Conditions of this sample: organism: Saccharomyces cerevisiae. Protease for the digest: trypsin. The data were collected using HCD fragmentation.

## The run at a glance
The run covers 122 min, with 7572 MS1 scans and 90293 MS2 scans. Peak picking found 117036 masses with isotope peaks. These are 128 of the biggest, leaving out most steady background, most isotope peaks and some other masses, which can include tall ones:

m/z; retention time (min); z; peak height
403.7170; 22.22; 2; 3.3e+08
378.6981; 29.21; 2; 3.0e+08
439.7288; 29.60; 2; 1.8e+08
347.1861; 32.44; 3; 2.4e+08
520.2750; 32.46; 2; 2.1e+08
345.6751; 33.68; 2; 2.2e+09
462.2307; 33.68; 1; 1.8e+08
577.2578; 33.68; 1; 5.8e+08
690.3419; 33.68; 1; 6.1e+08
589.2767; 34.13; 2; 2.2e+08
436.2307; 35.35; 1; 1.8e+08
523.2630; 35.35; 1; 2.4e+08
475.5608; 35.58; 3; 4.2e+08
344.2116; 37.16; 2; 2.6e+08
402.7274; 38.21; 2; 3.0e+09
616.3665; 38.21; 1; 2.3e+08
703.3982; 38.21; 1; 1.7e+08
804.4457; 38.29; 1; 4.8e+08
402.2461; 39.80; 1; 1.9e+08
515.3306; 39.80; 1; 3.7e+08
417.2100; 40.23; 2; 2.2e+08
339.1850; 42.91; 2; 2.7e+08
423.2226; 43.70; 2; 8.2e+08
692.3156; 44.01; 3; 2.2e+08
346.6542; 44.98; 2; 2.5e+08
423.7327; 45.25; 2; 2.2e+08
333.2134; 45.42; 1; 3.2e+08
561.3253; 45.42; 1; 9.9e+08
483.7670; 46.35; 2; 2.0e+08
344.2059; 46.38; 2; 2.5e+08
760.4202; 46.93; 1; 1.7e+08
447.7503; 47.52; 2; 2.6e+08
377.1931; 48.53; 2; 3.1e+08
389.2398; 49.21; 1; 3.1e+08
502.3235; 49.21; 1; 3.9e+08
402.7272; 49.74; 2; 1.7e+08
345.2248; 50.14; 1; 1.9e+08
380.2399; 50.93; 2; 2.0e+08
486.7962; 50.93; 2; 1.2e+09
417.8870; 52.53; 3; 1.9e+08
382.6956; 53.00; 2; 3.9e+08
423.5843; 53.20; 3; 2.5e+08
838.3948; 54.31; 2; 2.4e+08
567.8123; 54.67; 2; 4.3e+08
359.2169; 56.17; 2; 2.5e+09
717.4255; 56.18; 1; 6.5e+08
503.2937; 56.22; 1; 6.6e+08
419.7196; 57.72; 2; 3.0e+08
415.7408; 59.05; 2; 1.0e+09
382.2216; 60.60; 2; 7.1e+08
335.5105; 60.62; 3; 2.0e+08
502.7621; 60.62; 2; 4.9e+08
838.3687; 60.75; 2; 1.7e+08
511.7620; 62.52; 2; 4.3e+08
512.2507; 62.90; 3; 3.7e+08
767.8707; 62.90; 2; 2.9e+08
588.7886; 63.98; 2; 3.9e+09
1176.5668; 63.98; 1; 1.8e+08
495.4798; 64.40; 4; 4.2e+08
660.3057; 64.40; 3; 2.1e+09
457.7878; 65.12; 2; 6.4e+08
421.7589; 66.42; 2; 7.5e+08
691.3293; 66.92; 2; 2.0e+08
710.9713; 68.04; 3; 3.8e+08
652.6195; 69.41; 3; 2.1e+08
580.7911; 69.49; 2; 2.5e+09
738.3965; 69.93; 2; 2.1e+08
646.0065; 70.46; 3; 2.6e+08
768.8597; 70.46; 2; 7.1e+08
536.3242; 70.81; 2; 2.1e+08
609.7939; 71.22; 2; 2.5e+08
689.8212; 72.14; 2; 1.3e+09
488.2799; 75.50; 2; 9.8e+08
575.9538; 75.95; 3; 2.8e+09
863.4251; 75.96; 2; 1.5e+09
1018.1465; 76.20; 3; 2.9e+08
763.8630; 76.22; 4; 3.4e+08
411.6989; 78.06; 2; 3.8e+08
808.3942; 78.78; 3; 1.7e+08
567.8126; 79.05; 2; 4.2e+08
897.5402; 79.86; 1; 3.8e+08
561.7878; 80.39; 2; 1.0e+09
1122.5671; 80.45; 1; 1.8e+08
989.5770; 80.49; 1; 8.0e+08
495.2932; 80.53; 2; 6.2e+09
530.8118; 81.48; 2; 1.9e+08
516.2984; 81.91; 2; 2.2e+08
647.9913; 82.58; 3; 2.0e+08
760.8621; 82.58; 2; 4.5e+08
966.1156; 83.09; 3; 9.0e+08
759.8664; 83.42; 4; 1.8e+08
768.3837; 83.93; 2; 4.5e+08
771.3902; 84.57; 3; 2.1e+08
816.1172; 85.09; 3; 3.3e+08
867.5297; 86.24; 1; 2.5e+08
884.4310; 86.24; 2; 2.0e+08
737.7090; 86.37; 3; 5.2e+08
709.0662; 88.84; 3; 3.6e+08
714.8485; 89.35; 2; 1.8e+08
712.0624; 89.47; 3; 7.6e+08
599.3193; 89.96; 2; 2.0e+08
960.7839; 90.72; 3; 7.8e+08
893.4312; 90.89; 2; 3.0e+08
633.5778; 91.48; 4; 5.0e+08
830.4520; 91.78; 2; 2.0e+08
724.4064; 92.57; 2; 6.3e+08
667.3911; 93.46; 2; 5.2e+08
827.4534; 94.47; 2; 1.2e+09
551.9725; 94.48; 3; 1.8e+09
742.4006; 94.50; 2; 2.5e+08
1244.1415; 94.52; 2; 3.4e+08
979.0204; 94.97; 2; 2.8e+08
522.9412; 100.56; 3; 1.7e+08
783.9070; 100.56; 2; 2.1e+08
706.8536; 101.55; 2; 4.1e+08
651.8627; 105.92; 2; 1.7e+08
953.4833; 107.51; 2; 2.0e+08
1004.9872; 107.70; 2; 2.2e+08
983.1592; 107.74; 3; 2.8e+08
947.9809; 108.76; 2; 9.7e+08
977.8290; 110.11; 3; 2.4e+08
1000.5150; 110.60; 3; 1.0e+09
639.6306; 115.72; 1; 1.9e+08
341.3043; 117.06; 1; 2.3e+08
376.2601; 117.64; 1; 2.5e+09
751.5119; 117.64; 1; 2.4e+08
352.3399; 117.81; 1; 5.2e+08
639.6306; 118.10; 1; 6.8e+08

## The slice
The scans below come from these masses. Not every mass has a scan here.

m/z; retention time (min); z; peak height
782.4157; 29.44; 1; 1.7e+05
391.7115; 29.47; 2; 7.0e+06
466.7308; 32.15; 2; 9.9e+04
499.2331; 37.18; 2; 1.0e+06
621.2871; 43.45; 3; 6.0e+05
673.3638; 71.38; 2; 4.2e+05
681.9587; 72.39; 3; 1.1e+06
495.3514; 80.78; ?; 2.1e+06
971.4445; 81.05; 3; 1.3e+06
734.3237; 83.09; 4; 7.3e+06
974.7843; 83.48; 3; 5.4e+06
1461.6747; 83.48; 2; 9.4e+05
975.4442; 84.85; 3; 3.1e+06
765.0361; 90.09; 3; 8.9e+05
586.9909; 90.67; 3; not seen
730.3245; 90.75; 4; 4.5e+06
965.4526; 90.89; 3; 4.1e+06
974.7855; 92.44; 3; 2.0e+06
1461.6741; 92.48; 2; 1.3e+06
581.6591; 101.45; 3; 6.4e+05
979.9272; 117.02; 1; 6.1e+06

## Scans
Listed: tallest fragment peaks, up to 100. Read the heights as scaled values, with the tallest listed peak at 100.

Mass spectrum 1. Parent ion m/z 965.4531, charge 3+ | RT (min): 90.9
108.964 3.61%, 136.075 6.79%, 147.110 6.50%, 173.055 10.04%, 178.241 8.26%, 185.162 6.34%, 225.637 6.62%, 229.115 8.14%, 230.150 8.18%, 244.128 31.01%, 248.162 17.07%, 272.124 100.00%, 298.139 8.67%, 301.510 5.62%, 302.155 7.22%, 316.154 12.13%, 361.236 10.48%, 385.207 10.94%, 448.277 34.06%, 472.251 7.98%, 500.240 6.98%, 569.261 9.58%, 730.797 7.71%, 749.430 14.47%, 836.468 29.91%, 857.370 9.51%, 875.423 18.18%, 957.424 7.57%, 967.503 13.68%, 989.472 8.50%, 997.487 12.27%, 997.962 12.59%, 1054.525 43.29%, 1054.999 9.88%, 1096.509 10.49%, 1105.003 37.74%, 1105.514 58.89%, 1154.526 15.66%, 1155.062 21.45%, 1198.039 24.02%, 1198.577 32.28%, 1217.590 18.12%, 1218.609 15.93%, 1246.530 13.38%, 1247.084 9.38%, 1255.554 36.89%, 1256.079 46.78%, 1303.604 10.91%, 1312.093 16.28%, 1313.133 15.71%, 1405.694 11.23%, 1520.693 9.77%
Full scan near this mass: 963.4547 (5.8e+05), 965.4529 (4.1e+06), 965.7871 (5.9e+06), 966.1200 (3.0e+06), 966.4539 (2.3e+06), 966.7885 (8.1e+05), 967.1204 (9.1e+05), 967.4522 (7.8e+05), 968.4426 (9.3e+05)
Sequence: DGVLDSVTDQDSK[Methyl]DSTYSMSSTLSLTK (prob. 75%); else anything else (prob. 25%)
Fragment ions:
136.075 imm Y
147.110 y_1
173.055 b_2
229.115 int LD
230.150 y_2-H2O
244.128 a_3
248.162 y_2
272.124 b_3
361.236 y_3
385.207 b_4
448.277 y_4
500.240 b_5
569.261 b_6-H2O
749.430 y_7
836.468 y_8
875.423 y_16 2+
967.503 y_9
1054.525 y_10
1096.509 y_20-NH3 2+
1105.003 y_20 2+
1105.514 y_20 2+ iso1
1154.526 y_21 2+
1198.039 y_22 2+
1217.590 y_11
1247.084 y_23-NH3 2+
1255.554 y_23 2+
1303.604 y_24-NH3 2+
1312.093 y_24 2+
1405.694 y_13
1520.693 y_14

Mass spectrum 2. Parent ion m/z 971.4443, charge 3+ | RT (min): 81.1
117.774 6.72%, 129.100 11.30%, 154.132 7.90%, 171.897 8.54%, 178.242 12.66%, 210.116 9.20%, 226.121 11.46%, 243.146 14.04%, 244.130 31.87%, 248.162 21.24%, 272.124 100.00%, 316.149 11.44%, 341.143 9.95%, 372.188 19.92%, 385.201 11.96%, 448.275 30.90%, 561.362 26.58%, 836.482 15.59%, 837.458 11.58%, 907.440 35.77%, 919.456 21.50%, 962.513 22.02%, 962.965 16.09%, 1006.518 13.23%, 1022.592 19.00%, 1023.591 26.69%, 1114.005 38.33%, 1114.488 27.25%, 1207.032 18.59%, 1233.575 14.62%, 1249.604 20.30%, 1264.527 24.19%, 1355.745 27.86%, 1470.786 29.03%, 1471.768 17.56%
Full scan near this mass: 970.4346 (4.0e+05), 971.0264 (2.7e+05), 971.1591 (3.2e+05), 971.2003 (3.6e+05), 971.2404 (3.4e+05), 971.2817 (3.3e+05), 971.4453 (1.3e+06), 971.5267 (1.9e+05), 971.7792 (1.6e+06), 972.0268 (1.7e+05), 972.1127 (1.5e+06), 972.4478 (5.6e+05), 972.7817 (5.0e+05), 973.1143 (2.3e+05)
Sequence: DGVLDSVTDQDSKDSTYSM[Dioxidation]SSTLSLTK (prob. 40%); else anything else (prob. 60%)
Fragment ions:
244.130 a_3
248.162 y_2
272.124 b_3
316.149 int LDS
385.201 b_4
448.275 y_4
561.362 y_5
836.482 y_8
1114.005 y_20 2+
1207.032 y_22 2+
1249.604 y_11

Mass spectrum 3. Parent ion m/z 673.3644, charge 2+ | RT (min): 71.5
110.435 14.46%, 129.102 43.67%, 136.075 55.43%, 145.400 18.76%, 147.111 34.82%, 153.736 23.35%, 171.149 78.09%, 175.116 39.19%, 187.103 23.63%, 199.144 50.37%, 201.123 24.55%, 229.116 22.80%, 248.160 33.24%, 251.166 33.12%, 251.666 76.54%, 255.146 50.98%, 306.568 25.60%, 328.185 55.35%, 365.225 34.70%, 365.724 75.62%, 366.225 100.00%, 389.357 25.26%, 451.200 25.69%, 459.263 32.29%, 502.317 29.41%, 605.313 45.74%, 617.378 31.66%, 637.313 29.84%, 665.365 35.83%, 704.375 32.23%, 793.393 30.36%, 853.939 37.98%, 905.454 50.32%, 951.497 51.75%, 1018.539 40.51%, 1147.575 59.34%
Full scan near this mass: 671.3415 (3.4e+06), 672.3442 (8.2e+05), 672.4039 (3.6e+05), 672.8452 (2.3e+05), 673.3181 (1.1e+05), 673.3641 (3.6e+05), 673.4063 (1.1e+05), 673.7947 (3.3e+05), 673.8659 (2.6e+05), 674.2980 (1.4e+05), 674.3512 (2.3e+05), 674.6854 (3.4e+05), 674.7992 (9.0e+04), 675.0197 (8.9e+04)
Sequence: VVELNSVN[Deamidated]EITK (prob. 95%)
Fragment ions:
129.102 y_1-H2O
147.111 y_1
171.149 a_2
199.144 b_2
248.160 y_2
328.185 b_3
605.313 y_5
704.375 y_6
905.454 y_8
1018.539 y_9
1147.575 y_10

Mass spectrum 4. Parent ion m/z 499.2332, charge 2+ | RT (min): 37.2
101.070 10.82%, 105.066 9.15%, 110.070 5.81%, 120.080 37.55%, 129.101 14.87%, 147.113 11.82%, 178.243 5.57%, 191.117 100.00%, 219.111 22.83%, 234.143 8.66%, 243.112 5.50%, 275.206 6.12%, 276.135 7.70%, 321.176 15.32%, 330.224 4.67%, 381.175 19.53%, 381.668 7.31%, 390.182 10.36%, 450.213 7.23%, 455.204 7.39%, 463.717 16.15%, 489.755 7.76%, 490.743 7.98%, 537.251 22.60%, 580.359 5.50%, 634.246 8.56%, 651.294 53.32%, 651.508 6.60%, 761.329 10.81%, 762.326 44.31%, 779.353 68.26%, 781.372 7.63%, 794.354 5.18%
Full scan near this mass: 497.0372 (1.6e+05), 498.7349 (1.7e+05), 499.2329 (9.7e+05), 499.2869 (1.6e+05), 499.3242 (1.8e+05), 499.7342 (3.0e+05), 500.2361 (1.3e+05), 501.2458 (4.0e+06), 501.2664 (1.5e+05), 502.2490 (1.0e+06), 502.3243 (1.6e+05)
Sequence: AFQNSESSK (prob. 99%)
Fragment ions:
101.070 imm Q
120.080 imm F
129.101 y_1-H2O
147.113 y_1
191.117 a_2
219.111 b_2
234.143 y_2
276.135 int FQ
321.176 y_3
381.175 y_7-H2O 2+
381.668 y_7-NH3 2+
390.182 y_7 2+
450.213 y_4
455.204 y_8-NH3 2+
463.717 y_8 2+
537.251 y_5
651.294 y_6
761.329 y_7-H2O
762.326 y_7-NH3
779.353 y_7

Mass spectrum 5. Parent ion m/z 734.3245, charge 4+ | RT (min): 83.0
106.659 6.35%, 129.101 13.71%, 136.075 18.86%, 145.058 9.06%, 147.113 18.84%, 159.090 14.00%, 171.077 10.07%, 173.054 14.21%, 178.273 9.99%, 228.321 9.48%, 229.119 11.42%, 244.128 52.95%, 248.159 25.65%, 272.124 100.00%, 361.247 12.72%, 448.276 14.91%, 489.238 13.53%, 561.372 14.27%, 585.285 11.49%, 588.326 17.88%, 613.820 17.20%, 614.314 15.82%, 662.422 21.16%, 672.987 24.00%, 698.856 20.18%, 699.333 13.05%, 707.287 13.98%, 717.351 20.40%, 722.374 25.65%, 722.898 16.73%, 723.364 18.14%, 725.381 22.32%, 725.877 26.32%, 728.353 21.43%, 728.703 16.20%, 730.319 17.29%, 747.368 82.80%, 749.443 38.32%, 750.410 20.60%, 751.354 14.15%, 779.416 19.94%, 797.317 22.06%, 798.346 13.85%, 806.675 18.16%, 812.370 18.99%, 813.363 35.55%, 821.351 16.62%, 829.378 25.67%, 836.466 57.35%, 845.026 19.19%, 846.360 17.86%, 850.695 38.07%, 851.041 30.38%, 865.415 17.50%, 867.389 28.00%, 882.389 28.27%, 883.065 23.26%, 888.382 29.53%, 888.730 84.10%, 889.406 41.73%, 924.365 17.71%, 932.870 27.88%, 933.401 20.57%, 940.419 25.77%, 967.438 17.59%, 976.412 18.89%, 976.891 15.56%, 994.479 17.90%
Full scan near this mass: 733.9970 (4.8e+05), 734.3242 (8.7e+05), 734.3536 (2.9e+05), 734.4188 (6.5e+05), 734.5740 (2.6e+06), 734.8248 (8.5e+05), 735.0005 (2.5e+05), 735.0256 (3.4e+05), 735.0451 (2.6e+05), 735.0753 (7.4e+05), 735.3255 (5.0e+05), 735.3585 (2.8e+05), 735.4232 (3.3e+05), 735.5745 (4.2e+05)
Sequence: unknown

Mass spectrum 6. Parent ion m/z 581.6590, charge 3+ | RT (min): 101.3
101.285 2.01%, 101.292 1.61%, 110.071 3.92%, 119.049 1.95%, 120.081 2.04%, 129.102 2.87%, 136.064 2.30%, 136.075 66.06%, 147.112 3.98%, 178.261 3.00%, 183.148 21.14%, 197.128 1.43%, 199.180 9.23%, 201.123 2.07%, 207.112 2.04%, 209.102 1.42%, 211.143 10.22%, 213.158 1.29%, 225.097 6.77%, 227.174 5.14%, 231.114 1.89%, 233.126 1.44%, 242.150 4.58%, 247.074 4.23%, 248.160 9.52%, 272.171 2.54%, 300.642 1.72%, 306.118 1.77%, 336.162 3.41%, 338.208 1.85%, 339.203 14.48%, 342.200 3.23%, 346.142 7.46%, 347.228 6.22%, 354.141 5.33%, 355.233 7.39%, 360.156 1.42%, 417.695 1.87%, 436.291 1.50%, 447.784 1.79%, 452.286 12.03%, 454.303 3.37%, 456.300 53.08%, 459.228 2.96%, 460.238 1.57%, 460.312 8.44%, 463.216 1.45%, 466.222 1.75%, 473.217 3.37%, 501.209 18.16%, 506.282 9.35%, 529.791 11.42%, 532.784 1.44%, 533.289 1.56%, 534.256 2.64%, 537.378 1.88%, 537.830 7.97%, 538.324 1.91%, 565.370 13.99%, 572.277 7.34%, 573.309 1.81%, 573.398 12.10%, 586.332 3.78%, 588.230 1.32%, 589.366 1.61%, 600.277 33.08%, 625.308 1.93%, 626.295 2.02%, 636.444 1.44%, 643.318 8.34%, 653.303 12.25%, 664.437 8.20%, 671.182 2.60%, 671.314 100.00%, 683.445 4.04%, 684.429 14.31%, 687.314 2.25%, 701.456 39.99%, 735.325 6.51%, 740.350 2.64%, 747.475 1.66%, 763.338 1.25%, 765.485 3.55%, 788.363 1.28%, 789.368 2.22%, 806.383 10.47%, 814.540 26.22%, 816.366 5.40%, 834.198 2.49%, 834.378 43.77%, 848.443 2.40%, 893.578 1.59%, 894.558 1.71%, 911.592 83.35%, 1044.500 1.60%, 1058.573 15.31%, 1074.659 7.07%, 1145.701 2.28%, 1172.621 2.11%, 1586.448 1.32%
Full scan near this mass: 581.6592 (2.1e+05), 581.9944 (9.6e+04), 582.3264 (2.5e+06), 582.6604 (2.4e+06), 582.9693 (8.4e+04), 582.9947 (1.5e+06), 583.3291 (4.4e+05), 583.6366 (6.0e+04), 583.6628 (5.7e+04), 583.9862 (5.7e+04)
Sequence: ILDMVIPLINDPHPR (prob. 90%)
Fragment ions:
110.071 imm H
199.180 a_2
227.174 b_2
272.171 y_2
342.200 b_3
506.282 y_4
529.791 y_9 2+
586.332 y_10 2+
848.443 y_7
1058.573 y_9

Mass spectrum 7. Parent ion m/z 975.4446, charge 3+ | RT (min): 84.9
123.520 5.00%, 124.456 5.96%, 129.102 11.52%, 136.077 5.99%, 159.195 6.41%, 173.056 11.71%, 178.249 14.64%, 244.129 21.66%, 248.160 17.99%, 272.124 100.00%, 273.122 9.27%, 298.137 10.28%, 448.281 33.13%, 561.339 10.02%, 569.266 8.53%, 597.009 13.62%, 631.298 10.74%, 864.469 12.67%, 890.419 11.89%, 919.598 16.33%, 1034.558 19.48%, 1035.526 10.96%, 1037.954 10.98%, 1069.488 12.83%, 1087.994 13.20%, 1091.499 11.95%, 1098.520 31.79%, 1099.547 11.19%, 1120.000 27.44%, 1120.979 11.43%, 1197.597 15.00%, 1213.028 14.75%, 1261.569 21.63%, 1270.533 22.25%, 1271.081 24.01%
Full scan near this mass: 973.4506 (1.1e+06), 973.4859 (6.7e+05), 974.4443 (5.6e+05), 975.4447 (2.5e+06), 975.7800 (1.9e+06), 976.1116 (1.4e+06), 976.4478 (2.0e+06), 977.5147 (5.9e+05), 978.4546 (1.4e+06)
Sequence: DGVLDSVTDQDSKDSTYSM[Oxidation]SS[Formyl]TLSLTK (prob. 15%); else DGVLDSVTDQDSKDSTYSM[Oxidation]S[Formyl]STLSLTK (prob. 15%); else DGVLDSVTDQDSKDSTYSM[Oxidation]SST[Formyl]LSLTK (prob. 5%); else anything else (prob. 65%)
The peaks do not settle the modification site.
Fragment ions, assuming the first:
129.102 y_1-H2O
136.077 imm Y
173.056 b_2
244.129 a_3
248.160 y_2
272.124 b_3
448.281 y_4
569.266 b_6-H2O
631.298 y_11 2+
864.469 y_8
890.419 y_16 2+
1069.488 y_19 2+
1087.994 y_20-CH4SO 2+
1098.520 y_10
1120.000 y_20 2+
1197.597 y_11-CH4SO
1213.028 y_22 2+
1261.569 y_23-H2O 2+

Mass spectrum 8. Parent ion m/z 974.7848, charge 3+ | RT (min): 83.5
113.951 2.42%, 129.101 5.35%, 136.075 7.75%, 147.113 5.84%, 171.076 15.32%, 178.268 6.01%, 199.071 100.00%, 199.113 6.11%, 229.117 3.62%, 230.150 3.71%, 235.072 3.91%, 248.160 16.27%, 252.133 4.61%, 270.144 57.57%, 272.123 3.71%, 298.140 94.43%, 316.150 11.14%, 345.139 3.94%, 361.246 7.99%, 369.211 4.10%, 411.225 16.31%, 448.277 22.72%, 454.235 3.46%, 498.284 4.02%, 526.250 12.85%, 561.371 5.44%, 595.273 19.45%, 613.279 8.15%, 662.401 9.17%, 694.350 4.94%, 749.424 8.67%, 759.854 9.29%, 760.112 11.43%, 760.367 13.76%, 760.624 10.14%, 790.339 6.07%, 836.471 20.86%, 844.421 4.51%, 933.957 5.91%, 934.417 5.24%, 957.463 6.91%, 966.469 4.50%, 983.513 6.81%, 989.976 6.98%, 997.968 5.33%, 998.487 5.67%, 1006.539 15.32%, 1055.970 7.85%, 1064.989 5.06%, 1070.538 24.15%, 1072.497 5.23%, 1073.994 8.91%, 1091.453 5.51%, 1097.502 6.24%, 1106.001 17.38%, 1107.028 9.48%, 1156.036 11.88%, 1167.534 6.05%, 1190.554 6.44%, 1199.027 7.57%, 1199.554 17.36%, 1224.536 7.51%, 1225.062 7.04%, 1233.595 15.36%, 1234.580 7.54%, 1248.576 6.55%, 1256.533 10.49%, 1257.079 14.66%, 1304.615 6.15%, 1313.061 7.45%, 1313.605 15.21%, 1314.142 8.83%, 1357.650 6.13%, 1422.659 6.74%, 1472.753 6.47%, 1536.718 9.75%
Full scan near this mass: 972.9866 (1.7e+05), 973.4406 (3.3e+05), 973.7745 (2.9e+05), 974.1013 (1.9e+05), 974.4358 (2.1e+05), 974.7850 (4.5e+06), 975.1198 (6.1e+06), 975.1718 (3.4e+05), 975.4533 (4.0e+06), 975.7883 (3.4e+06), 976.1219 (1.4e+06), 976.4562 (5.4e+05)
Sequence: [Delta:H(2)C(2)]-DGVLDSVTDQDSKDSTYSM[Oxidation]SSTLSLTK (prob. 90%)
Fragment ions:
129.101 y_1-H2O
136.075 imm Y
147.113 y_1
171.076 a_2
199.071 b_2
229.117 int LD
230.150 y_2-H2O
235.072 int SM[Oxidation]
248.160 y_2
270.144 a_3
298.140 b_3
316.150 int LDS
345.139 int TDQ
361.246 y_3
411.225 b_4
448.277 y_4
526.250 b_5
561.371 y_5
595.273 b_6-H2O
613.279 b_6
662.401 y_6
694.350 b_7-H2O
759.854 y_14-H2O 2+
836.471 y_8
966.469 y_9-NH3
983.513 y_9
997.968 y_18 2+
1006.539 y_10-CH4SO
1070.538 y_10
1097.502 y_20-NH3 2+
1106.001 y_20 2+
1190.554 y_22-NH3 2+
1233.595 y_11
1304.615 y_24-NH3 2+
1536.718 y_14

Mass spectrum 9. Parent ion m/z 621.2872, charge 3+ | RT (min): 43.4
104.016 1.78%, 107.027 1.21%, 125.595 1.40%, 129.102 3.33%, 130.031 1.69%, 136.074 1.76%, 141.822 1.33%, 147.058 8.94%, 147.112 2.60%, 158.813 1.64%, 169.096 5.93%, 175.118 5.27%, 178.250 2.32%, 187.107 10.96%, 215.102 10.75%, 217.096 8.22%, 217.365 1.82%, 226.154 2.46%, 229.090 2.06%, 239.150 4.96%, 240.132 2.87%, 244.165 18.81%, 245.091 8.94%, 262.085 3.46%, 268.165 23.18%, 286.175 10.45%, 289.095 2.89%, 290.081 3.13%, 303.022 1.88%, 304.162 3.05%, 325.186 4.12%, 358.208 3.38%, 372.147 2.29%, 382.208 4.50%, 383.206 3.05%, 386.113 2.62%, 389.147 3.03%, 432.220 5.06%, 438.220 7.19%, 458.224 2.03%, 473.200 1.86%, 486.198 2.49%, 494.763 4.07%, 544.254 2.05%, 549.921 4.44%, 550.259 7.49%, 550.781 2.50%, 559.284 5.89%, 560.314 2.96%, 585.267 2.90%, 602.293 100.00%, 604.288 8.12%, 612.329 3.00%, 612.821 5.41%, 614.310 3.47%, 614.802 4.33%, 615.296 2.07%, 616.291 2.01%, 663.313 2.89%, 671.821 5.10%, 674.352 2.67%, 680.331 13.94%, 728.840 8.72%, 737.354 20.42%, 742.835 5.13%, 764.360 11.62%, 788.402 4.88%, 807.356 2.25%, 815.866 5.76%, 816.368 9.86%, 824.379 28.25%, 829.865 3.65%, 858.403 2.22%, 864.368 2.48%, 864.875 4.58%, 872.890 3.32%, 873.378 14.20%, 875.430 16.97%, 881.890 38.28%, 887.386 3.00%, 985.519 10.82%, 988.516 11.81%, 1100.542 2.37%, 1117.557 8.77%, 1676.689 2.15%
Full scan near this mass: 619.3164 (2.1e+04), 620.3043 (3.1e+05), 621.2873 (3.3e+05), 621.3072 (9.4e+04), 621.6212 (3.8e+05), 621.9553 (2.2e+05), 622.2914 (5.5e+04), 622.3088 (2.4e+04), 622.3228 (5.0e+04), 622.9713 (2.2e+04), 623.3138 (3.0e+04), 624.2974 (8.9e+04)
Sequence: VDC[+71.0371]NNQELSNNKQER (prob. 90%)
Fragment ions:
175.118 y_1
187.107 a_2
215.102 b_2
262.085 int DC[+71.0371]-CO
289.095 int C[+71.0371]N
290.081 int DC[+71.0371]
304.162 y_2
372.147 int NQE
389.147 b_3
432.220 y_3
438.220 y_7 2+
458.224 int QELS
494.763 y_8 2+
549.921 y_13 3+
550.259 y_13 3+ iso1
559.284 y_9 2+
560.314 y_4
614.310 y_10-H2O 2+
614.802 y_10-NH3 2+
671.821 y_11-NH3 2+
674.352 y_5
680.331 y_11 2+
728.840 y_12-NH3 2+
737.354 y_12 2+
788.402 y_6
815.866 y_13-NH3 2+
816.368 y_13-NH3 2+ iso1
824.379 y_13 2+
858.403 y_7-NH3
872.890 y_14-H2O 2+
873.378 y_14-NH3 2+
875.430 y_7
881.890 y_14 2+
988.516 y_8
1100.542 y_9-NH3
1117.557 y_9

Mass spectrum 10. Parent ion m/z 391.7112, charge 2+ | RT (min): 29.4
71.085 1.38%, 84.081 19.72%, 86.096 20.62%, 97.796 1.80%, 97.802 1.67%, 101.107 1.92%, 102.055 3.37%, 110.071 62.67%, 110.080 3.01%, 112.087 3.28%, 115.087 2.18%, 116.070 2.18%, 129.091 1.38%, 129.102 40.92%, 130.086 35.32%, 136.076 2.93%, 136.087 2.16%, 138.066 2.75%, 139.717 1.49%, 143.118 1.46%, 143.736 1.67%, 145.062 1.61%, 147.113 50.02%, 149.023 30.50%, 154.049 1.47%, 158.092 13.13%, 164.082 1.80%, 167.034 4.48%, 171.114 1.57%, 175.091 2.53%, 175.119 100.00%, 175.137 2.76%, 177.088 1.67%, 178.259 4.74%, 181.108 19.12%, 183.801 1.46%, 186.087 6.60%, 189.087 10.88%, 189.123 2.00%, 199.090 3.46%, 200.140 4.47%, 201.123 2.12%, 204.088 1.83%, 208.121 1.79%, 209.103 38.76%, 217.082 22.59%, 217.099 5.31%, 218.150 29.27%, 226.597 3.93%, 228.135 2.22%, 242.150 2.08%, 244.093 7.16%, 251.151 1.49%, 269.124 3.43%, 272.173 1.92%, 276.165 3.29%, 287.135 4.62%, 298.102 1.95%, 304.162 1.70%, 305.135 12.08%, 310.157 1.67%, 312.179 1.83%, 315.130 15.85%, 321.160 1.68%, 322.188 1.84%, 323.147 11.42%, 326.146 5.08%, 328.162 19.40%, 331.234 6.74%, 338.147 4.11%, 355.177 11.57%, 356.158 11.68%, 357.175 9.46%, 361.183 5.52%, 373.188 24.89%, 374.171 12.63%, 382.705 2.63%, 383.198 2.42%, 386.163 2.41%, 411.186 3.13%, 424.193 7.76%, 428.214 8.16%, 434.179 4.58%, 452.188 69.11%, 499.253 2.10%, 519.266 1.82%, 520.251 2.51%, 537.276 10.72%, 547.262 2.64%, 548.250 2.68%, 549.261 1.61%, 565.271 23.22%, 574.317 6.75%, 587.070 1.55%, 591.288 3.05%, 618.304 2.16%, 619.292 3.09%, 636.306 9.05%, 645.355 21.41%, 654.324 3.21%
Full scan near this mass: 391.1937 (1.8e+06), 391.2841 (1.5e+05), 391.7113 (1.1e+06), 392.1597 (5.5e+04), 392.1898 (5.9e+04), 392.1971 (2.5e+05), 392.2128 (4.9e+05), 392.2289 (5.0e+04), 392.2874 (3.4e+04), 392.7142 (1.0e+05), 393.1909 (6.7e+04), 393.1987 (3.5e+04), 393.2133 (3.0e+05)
Sequence: HANELAK (prob. 99%)
Fragment ions:
84.081 imm K-NH3
86.096 imm L/I
101.107 imm K
102.055 imm E
110.071 imm H
129.102 y_1-H2O
130.086 y_1-NH3
147.113 y_1
158.092 int AN-CO
181.108 a_2
186.087 int AN
200.140 y_2-H2O
201.123 y_2-NH3
209.103 b_2
218.150 y_2
226.597 b_4 2+
244.093 int NE
305.135 b_3-H2O
315.130 int ANE
323.147 b_3
331.234 y_3
357.175 int NEL
382.705 parent-H2O 2+
383.198 parent-NH3 2+
424.193 a_4
428.214 int ANEL
434.179 b_4-H2O
452.188 b_4
537.276 a_5
547.262 b_5-H2O
548.250 b_5-NH3
565.271 b_5
574.317 y_5
618.304 b_6-H2O
636.306 b_6
645.355 y_6

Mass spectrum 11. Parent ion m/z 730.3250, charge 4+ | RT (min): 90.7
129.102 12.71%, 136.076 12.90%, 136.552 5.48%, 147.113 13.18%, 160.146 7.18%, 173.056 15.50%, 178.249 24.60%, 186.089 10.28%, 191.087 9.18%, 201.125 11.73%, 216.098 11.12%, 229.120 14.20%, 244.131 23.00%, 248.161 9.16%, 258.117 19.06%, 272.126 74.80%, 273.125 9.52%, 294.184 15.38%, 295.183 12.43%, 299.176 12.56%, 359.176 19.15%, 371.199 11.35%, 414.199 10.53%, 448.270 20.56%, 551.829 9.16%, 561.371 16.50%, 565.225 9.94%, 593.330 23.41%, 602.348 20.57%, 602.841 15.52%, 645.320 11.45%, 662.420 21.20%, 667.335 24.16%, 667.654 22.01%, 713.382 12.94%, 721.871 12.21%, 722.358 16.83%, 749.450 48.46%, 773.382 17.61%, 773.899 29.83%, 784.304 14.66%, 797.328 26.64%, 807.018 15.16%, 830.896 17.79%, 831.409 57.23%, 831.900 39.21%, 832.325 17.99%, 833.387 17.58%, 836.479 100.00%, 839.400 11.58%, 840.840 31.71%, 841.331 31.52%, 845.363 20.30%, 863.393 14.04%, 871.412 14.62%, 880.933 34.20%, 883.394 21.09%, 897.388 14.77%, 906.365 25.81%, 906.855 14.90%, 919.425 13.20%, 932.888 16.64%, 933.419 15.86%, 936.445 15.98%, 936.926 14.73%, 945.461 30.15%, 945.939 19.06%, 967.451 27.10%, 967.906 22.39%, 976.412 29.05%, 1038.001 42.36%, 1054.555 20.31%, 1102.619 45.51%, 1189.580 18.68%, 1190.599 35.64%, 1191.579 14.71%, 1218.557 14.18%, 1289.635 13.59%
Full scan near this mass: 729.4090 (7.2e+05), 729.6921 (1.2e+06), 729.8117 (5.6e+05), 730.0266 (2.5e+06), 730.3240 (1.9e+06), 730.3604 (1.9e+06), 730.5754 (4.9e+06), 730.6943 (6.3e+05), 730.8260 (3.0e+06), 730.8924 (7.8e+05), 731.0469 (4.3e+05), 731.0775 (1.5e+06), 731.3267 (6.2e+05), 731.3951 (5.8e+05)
Sequence: DGVLDSVTDQDSKDSTYSMSSTLSLTK plus a potassium ion in place of a proton (+37.956 Da), site not determined (prob. 40%); else anything else (prob. 60%)
Fragment ions:
129.102 y_1-H2O
136.076 imm Y
147.113 y_1
173.056 b_2
244.131 a_3
248.161 y_2
272.126 b_3
448.270 y_4
561.371 y_5
662.420 y_6
749.450 y_7
836.479 y_8
845.363 y_23 3+
932.888 b_17 2+
967.906 b_18-NH3 2+
976.412 b_18 2+
1054.555 y_10

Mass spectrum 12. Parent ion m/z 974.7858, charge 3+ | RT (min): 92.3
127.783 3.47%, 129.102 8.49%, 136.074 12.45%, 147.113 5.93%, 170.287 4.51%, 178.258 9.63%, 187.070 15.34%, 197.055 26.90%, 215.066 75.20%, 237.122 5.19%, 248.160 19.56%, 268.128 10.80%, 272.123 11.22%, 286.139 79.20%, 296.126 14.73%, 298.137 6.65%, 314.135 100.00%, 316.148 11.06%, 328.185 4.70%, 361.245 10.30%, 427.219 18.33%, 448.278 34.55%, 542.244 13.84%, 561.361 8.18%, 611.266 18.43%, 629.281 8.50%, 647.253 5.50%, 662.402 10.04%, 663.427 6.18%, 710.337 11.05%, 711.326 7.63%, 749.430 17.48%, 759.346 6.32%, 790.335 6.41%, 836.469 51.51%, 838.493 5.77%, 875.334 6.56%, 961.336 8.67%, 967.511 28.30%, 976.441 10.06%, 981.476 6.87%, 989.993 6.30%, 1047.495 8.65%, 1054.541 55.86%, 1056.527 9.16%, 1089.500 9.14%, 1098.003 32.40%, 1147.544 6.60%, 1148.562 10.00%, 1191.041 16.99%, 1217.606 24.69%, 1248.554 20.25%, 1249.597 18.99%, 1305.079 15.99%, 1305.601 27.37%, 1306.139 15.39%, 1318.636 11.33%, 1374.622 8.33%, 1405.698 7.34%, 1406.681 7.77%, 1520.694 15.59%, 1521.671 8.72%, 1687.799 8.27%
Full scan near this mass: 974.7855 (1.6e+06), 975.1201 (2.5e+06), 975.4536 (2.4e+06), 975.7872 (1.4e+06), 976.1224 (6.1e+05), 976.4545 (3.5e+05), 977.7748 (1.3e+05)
Same precursor as scan 8, but 9 min later. A modification may sit on another residue here, which would move the fragments between the two sites. The peaks in common include that scan's y_1, y_2, y_3, y_4, y_5, y_6 and y_8.
Sequence: [Acetyl]-DGVLDSVTDQDSKDSTYSMSSTLSLTK (prob. 90%)
Fragment ions:
129.102 y_1-H2O
136.074 imm Y
147.113 y_1
187.070 a_2
197.055 b_2-H2O
215.066 b_2
248.160 y_2
286.139 a_3
296.126 b_3-H2O
298.137 int LDS-H2O
314.135 b_3
316.148 int LDS
328.185 int VLD
361.245 y_3
427.219 b_4
448.278 y_4
542.244 b_5
561.361 y_5
611.266 b_6-H2O
629.281 b_6
662.402 y_6
710.337 b_7-H2O
749.430 y_7
759.346 b_14 2+
836.469 y_8
967.511 y_9
1047.495 y_19 2+
1054.541 y_10
1089.500 y_20-NH3 2+
1098.003 y_20 2+
1147.544 y_21 2+
1191.041 y_22 2+
1217.606 y_11
1248.554 y_23 2+
1318.636 y_12
1374.622 y_26-NH3 2+
1405.698 y_13
1520.694 y_14

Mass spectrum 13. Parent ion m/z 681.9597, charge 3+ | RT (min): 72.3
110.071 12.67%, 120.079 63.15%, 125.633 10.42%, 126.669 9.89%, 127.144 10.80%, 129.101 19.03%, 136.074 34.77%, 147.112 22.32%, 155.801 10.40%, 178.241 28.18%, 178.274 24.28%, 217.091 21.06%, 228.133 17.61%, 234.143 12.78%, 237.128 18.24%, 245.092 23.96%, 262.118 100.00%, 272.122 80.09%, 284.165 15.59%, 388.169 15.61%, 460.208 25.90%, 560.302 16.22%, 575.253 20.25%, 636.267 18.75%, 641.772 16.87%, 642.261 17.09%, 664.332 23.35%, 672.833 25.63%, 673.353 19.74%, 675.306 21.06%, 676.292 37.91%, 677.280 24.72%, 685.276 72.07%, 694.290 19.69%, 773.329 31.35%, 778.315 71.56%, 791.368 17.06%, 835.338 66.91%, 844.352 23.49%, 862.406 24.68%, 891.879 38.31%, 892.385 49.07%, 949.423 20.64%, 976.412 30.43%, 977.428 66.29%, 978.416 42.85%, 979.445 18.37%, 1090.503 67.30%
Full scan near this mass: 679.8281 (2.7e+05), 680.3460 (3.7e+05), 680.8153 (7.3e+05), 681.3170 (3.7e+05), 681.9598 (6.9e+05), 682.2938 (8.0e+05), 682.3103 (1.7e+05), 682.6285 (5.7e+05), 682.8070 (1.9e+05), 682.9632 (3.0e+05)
Sequence: FNLNWSDEGHAHEDC[+71.0371]AK (prob. 90%)
Fragment ions:
110.071 imm H
120.079 imm F
129.101 y_1-H2O
147.112 y_1
228.133 int NL
245.092 b_2-NH3
262.118 b_2
636.267 y_5
641.772 y_11 2+
676.292 parent-NH3 3+
685.276 y_12 2+
773.329 y_6
778.315 y_13 2+
835.338 y_14 2+
844.352 y_7
891.879 y_15 2+
892.385 y_15 2+ iso1

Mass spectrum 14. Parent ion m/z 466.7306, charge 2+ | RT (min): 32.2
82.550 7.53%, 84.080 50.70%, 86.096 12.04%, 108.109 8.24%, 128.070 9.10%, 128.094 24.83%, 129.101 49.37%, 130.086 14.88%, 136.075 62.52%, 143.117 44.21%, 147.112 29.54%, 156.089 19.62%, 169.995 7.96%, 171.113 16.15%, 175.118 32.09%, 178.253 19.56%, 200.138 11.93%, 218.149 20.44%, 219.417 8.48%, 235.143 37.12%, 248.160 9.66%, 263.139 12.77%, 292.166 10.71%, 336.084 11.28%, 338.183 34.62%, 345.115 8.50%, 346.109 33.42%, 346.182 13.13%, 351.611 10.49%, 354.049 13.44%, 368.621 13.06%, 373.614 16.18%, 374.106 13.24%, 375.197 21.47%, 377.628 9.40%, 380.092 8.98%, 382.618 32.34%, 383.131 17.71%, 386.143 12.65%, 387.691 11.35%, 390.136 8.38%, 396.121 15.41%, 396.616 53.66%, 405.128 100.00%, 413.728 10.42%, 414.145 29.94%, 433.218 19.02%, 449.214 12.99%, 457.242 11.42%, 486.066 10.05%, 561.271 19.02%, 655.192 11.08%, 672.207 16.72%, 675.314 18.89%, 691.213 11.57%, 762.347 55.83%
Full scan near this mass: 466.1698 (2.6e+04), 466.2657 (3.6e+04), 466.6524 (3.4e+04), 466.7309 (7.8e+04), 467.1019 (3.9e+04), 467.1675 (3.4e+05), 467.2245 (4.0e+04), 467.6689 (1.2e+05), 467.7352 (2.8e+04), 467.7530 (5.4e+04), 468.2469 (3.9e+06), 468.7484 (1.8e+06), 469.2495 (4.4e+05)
Sequence: GISNQSGNR (prob. 99%)
Fragment ions:
86.096 imm L/I
143.117 a_2
171.113 b_2
175.118 y_1
346.182 y_3
433.218 y_4
561.271 y_5
675.314 y_6
762.347 y_7

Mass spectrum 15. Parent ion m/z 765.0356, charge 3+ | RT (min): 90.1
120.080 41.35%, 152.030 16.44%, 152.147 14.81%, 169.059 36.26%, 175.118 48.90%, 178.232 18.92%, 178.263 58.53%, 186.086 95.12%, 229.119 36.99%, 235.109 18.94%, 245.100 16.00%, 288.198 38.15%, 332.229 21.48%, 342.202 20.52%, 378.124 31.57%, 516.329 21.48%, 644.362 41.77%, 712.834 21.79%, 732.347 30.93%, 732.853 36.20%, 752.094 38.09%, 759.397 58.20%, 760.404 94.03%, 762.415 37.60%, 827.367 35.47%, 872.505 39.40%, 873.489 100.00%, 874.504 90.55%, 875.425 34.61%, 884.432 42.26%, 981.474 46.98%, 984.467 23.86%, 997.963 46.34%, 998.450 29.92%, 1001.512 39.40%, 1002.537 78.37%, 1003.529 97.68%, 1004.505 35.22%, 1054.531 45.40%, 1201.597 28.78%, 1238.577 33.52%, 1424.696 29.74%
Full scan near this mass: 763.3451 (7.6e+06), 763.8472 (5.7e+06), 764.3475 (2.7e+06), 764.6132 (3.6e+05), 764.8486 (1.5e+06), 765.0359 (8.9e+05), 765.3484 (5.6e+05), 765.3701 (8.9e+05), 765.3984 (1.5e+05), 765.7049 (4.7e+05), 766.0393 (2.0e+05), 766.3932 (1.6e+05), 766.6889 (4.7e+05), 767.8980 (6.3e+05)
Sequence: GQLDLINDGEGSLSNFADN[Deamidated]GKK (prob. 80%); else GQLDLINDGEGSLSN[Deamidated]FADNGKK (prob. 5%)
The peaks do not settle the modification site.
Fragment ions, assuming the first:
120.080 imm F
169.059 b_2-NH3
186.086 b_2
332.229 y_3
342.202 int LDL
712.834 y_14 2+
827.367 y_16 2+
981.474 y_9
997.963 y_19 2+
1238.577 y_12

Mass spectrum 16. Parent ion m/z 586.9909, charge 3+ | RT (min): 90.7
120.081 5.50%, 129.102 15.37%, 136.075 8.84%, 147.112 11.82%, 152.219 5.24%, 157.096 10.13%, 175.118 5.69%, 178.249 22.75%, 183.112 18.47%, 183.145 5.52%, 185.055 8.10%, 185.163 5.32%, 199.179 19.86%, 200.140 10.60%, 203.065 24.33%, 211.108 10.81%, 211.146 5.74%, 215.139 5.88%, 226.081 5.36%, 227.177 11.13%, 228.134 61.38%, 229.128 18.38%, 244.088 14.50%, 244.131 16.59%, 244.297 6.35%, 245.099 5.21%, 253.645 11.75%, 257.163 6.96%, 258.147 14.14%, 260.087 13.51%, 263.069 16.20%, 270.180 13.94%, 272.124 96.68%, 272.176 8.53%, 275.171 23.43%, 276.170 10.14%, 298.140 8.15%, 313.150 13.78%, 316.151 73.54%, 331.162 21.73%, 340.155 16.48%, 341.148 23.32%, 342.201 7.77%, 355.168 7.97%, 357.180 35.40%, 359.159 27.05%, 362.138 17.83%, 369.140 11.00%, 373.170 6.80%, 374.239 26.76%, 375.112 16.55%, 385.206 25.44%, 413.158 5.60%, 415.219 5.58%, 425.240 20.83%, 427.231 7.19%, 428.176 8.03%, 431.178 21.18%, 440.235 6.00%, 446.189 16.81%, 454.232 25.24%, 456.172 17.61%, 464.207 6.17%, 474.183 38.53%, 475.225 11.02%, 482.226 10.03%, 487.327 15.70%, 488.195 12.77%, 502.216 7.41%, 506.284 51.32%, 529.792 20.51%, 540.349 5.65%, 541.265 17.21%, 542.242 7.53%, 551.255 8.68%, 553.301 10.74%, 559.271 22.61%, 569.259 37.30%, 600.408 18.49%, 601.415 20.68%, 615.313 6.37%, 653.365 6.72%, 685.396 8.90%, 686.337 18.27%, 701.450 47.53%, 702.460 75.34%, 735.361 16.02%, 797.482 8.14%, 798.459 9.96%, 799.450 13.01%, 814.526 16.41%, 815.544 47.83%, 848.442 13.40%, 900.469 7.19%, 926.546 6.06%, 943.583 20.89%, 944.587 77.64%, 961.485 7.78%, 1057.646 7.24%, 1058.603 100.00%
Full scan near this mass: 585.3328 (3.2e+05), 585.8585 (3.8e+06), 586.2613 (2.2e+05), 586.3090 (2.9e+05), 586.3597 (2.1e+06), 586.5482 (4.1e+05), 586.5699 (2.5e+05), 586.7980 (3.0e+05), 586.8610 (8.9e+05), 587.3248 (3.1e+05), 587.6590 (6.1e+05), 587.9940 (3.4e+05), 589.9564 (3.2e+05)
Compared with scan 6, this peptide measures about 16.00 Da heavier. Recurring here: that scan's b_2, b_3, y_2, y_4, y_7 and y_9 2+.
Sequence: ILDM[Oxidation]VIPLINDPHPR (prob. 90%)
Fragment ions:
175.118 y_1
199.179 a_2
227.177 b_2
253.645 y_4 2+
272.176 y_2
342.201 b_3
425.240 b_4-CH4SO
506.284 y_4
529.792 y_9 2+
735.361 y_6
798.459 b_7
848.442 y_7

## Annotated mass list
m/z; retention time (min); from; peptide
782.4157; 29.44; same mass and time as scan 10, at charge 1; HANELAK
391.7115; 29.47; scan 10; HANELAK
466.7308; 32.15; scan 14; GISNQSGNR
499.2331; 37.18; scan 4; AFQNSESSK
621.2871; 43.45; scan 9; VDC[+71.0371]NNQELSNNKQER
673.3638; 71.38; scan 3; VVELNSVN[Deamidated]EITK
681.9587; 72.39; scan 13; FNLNWSDEGHAHEDC[+71.0371]AK
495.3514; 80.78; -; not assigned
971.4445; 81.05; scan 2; DGVLDSVTDQDSKDSTYSM[Dioxidation]SSTLSLTK (only a guess)
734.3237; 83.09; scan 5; not assigned
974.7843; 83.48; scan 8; [Delta:H(2)C(2)]-DGVLDSVTDQDSKDSTYSM[Oxidation]SSTLSLTK
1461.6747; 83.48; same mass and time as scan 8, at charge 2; [Delta:H(2)C(2)]-DGVLDSVTDQDSKDSTYSM[Oxidation]SSTLSLTK
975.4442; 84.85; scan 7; DGVLDSVTDQDSKDSTYSM[Oxidation]SS[Formyl]TLSLTK (only a guess)
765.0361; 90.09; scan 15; GQLDLINDGEGSLSNFADN[Deamidated]GKK (site uncertain)
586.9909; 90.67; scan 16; ILDM[Oxidation]VIPLINDPHPR
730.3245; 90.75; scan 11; DGVLDSVTDQDSKDSTYSMSSTLSLTK plus a potassium ion in place of a proton (+37.956 Da), site not determined (only a guess)
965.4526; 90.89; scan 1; DGVLDSVTDQDSK[Methyl]DSTYSMSSTLSLTK (uncertain)
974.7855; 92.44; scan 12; [Acetyl]-DGVLDSVTDQDSKDSTYSMSSTLSLTK
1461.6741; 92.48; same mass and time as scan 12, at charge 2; [Acetyl]-DGVLDSVTDQDSKDSTYSMSSTLSLTK
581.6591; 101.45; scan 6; ILDMVIPLINDPHPR
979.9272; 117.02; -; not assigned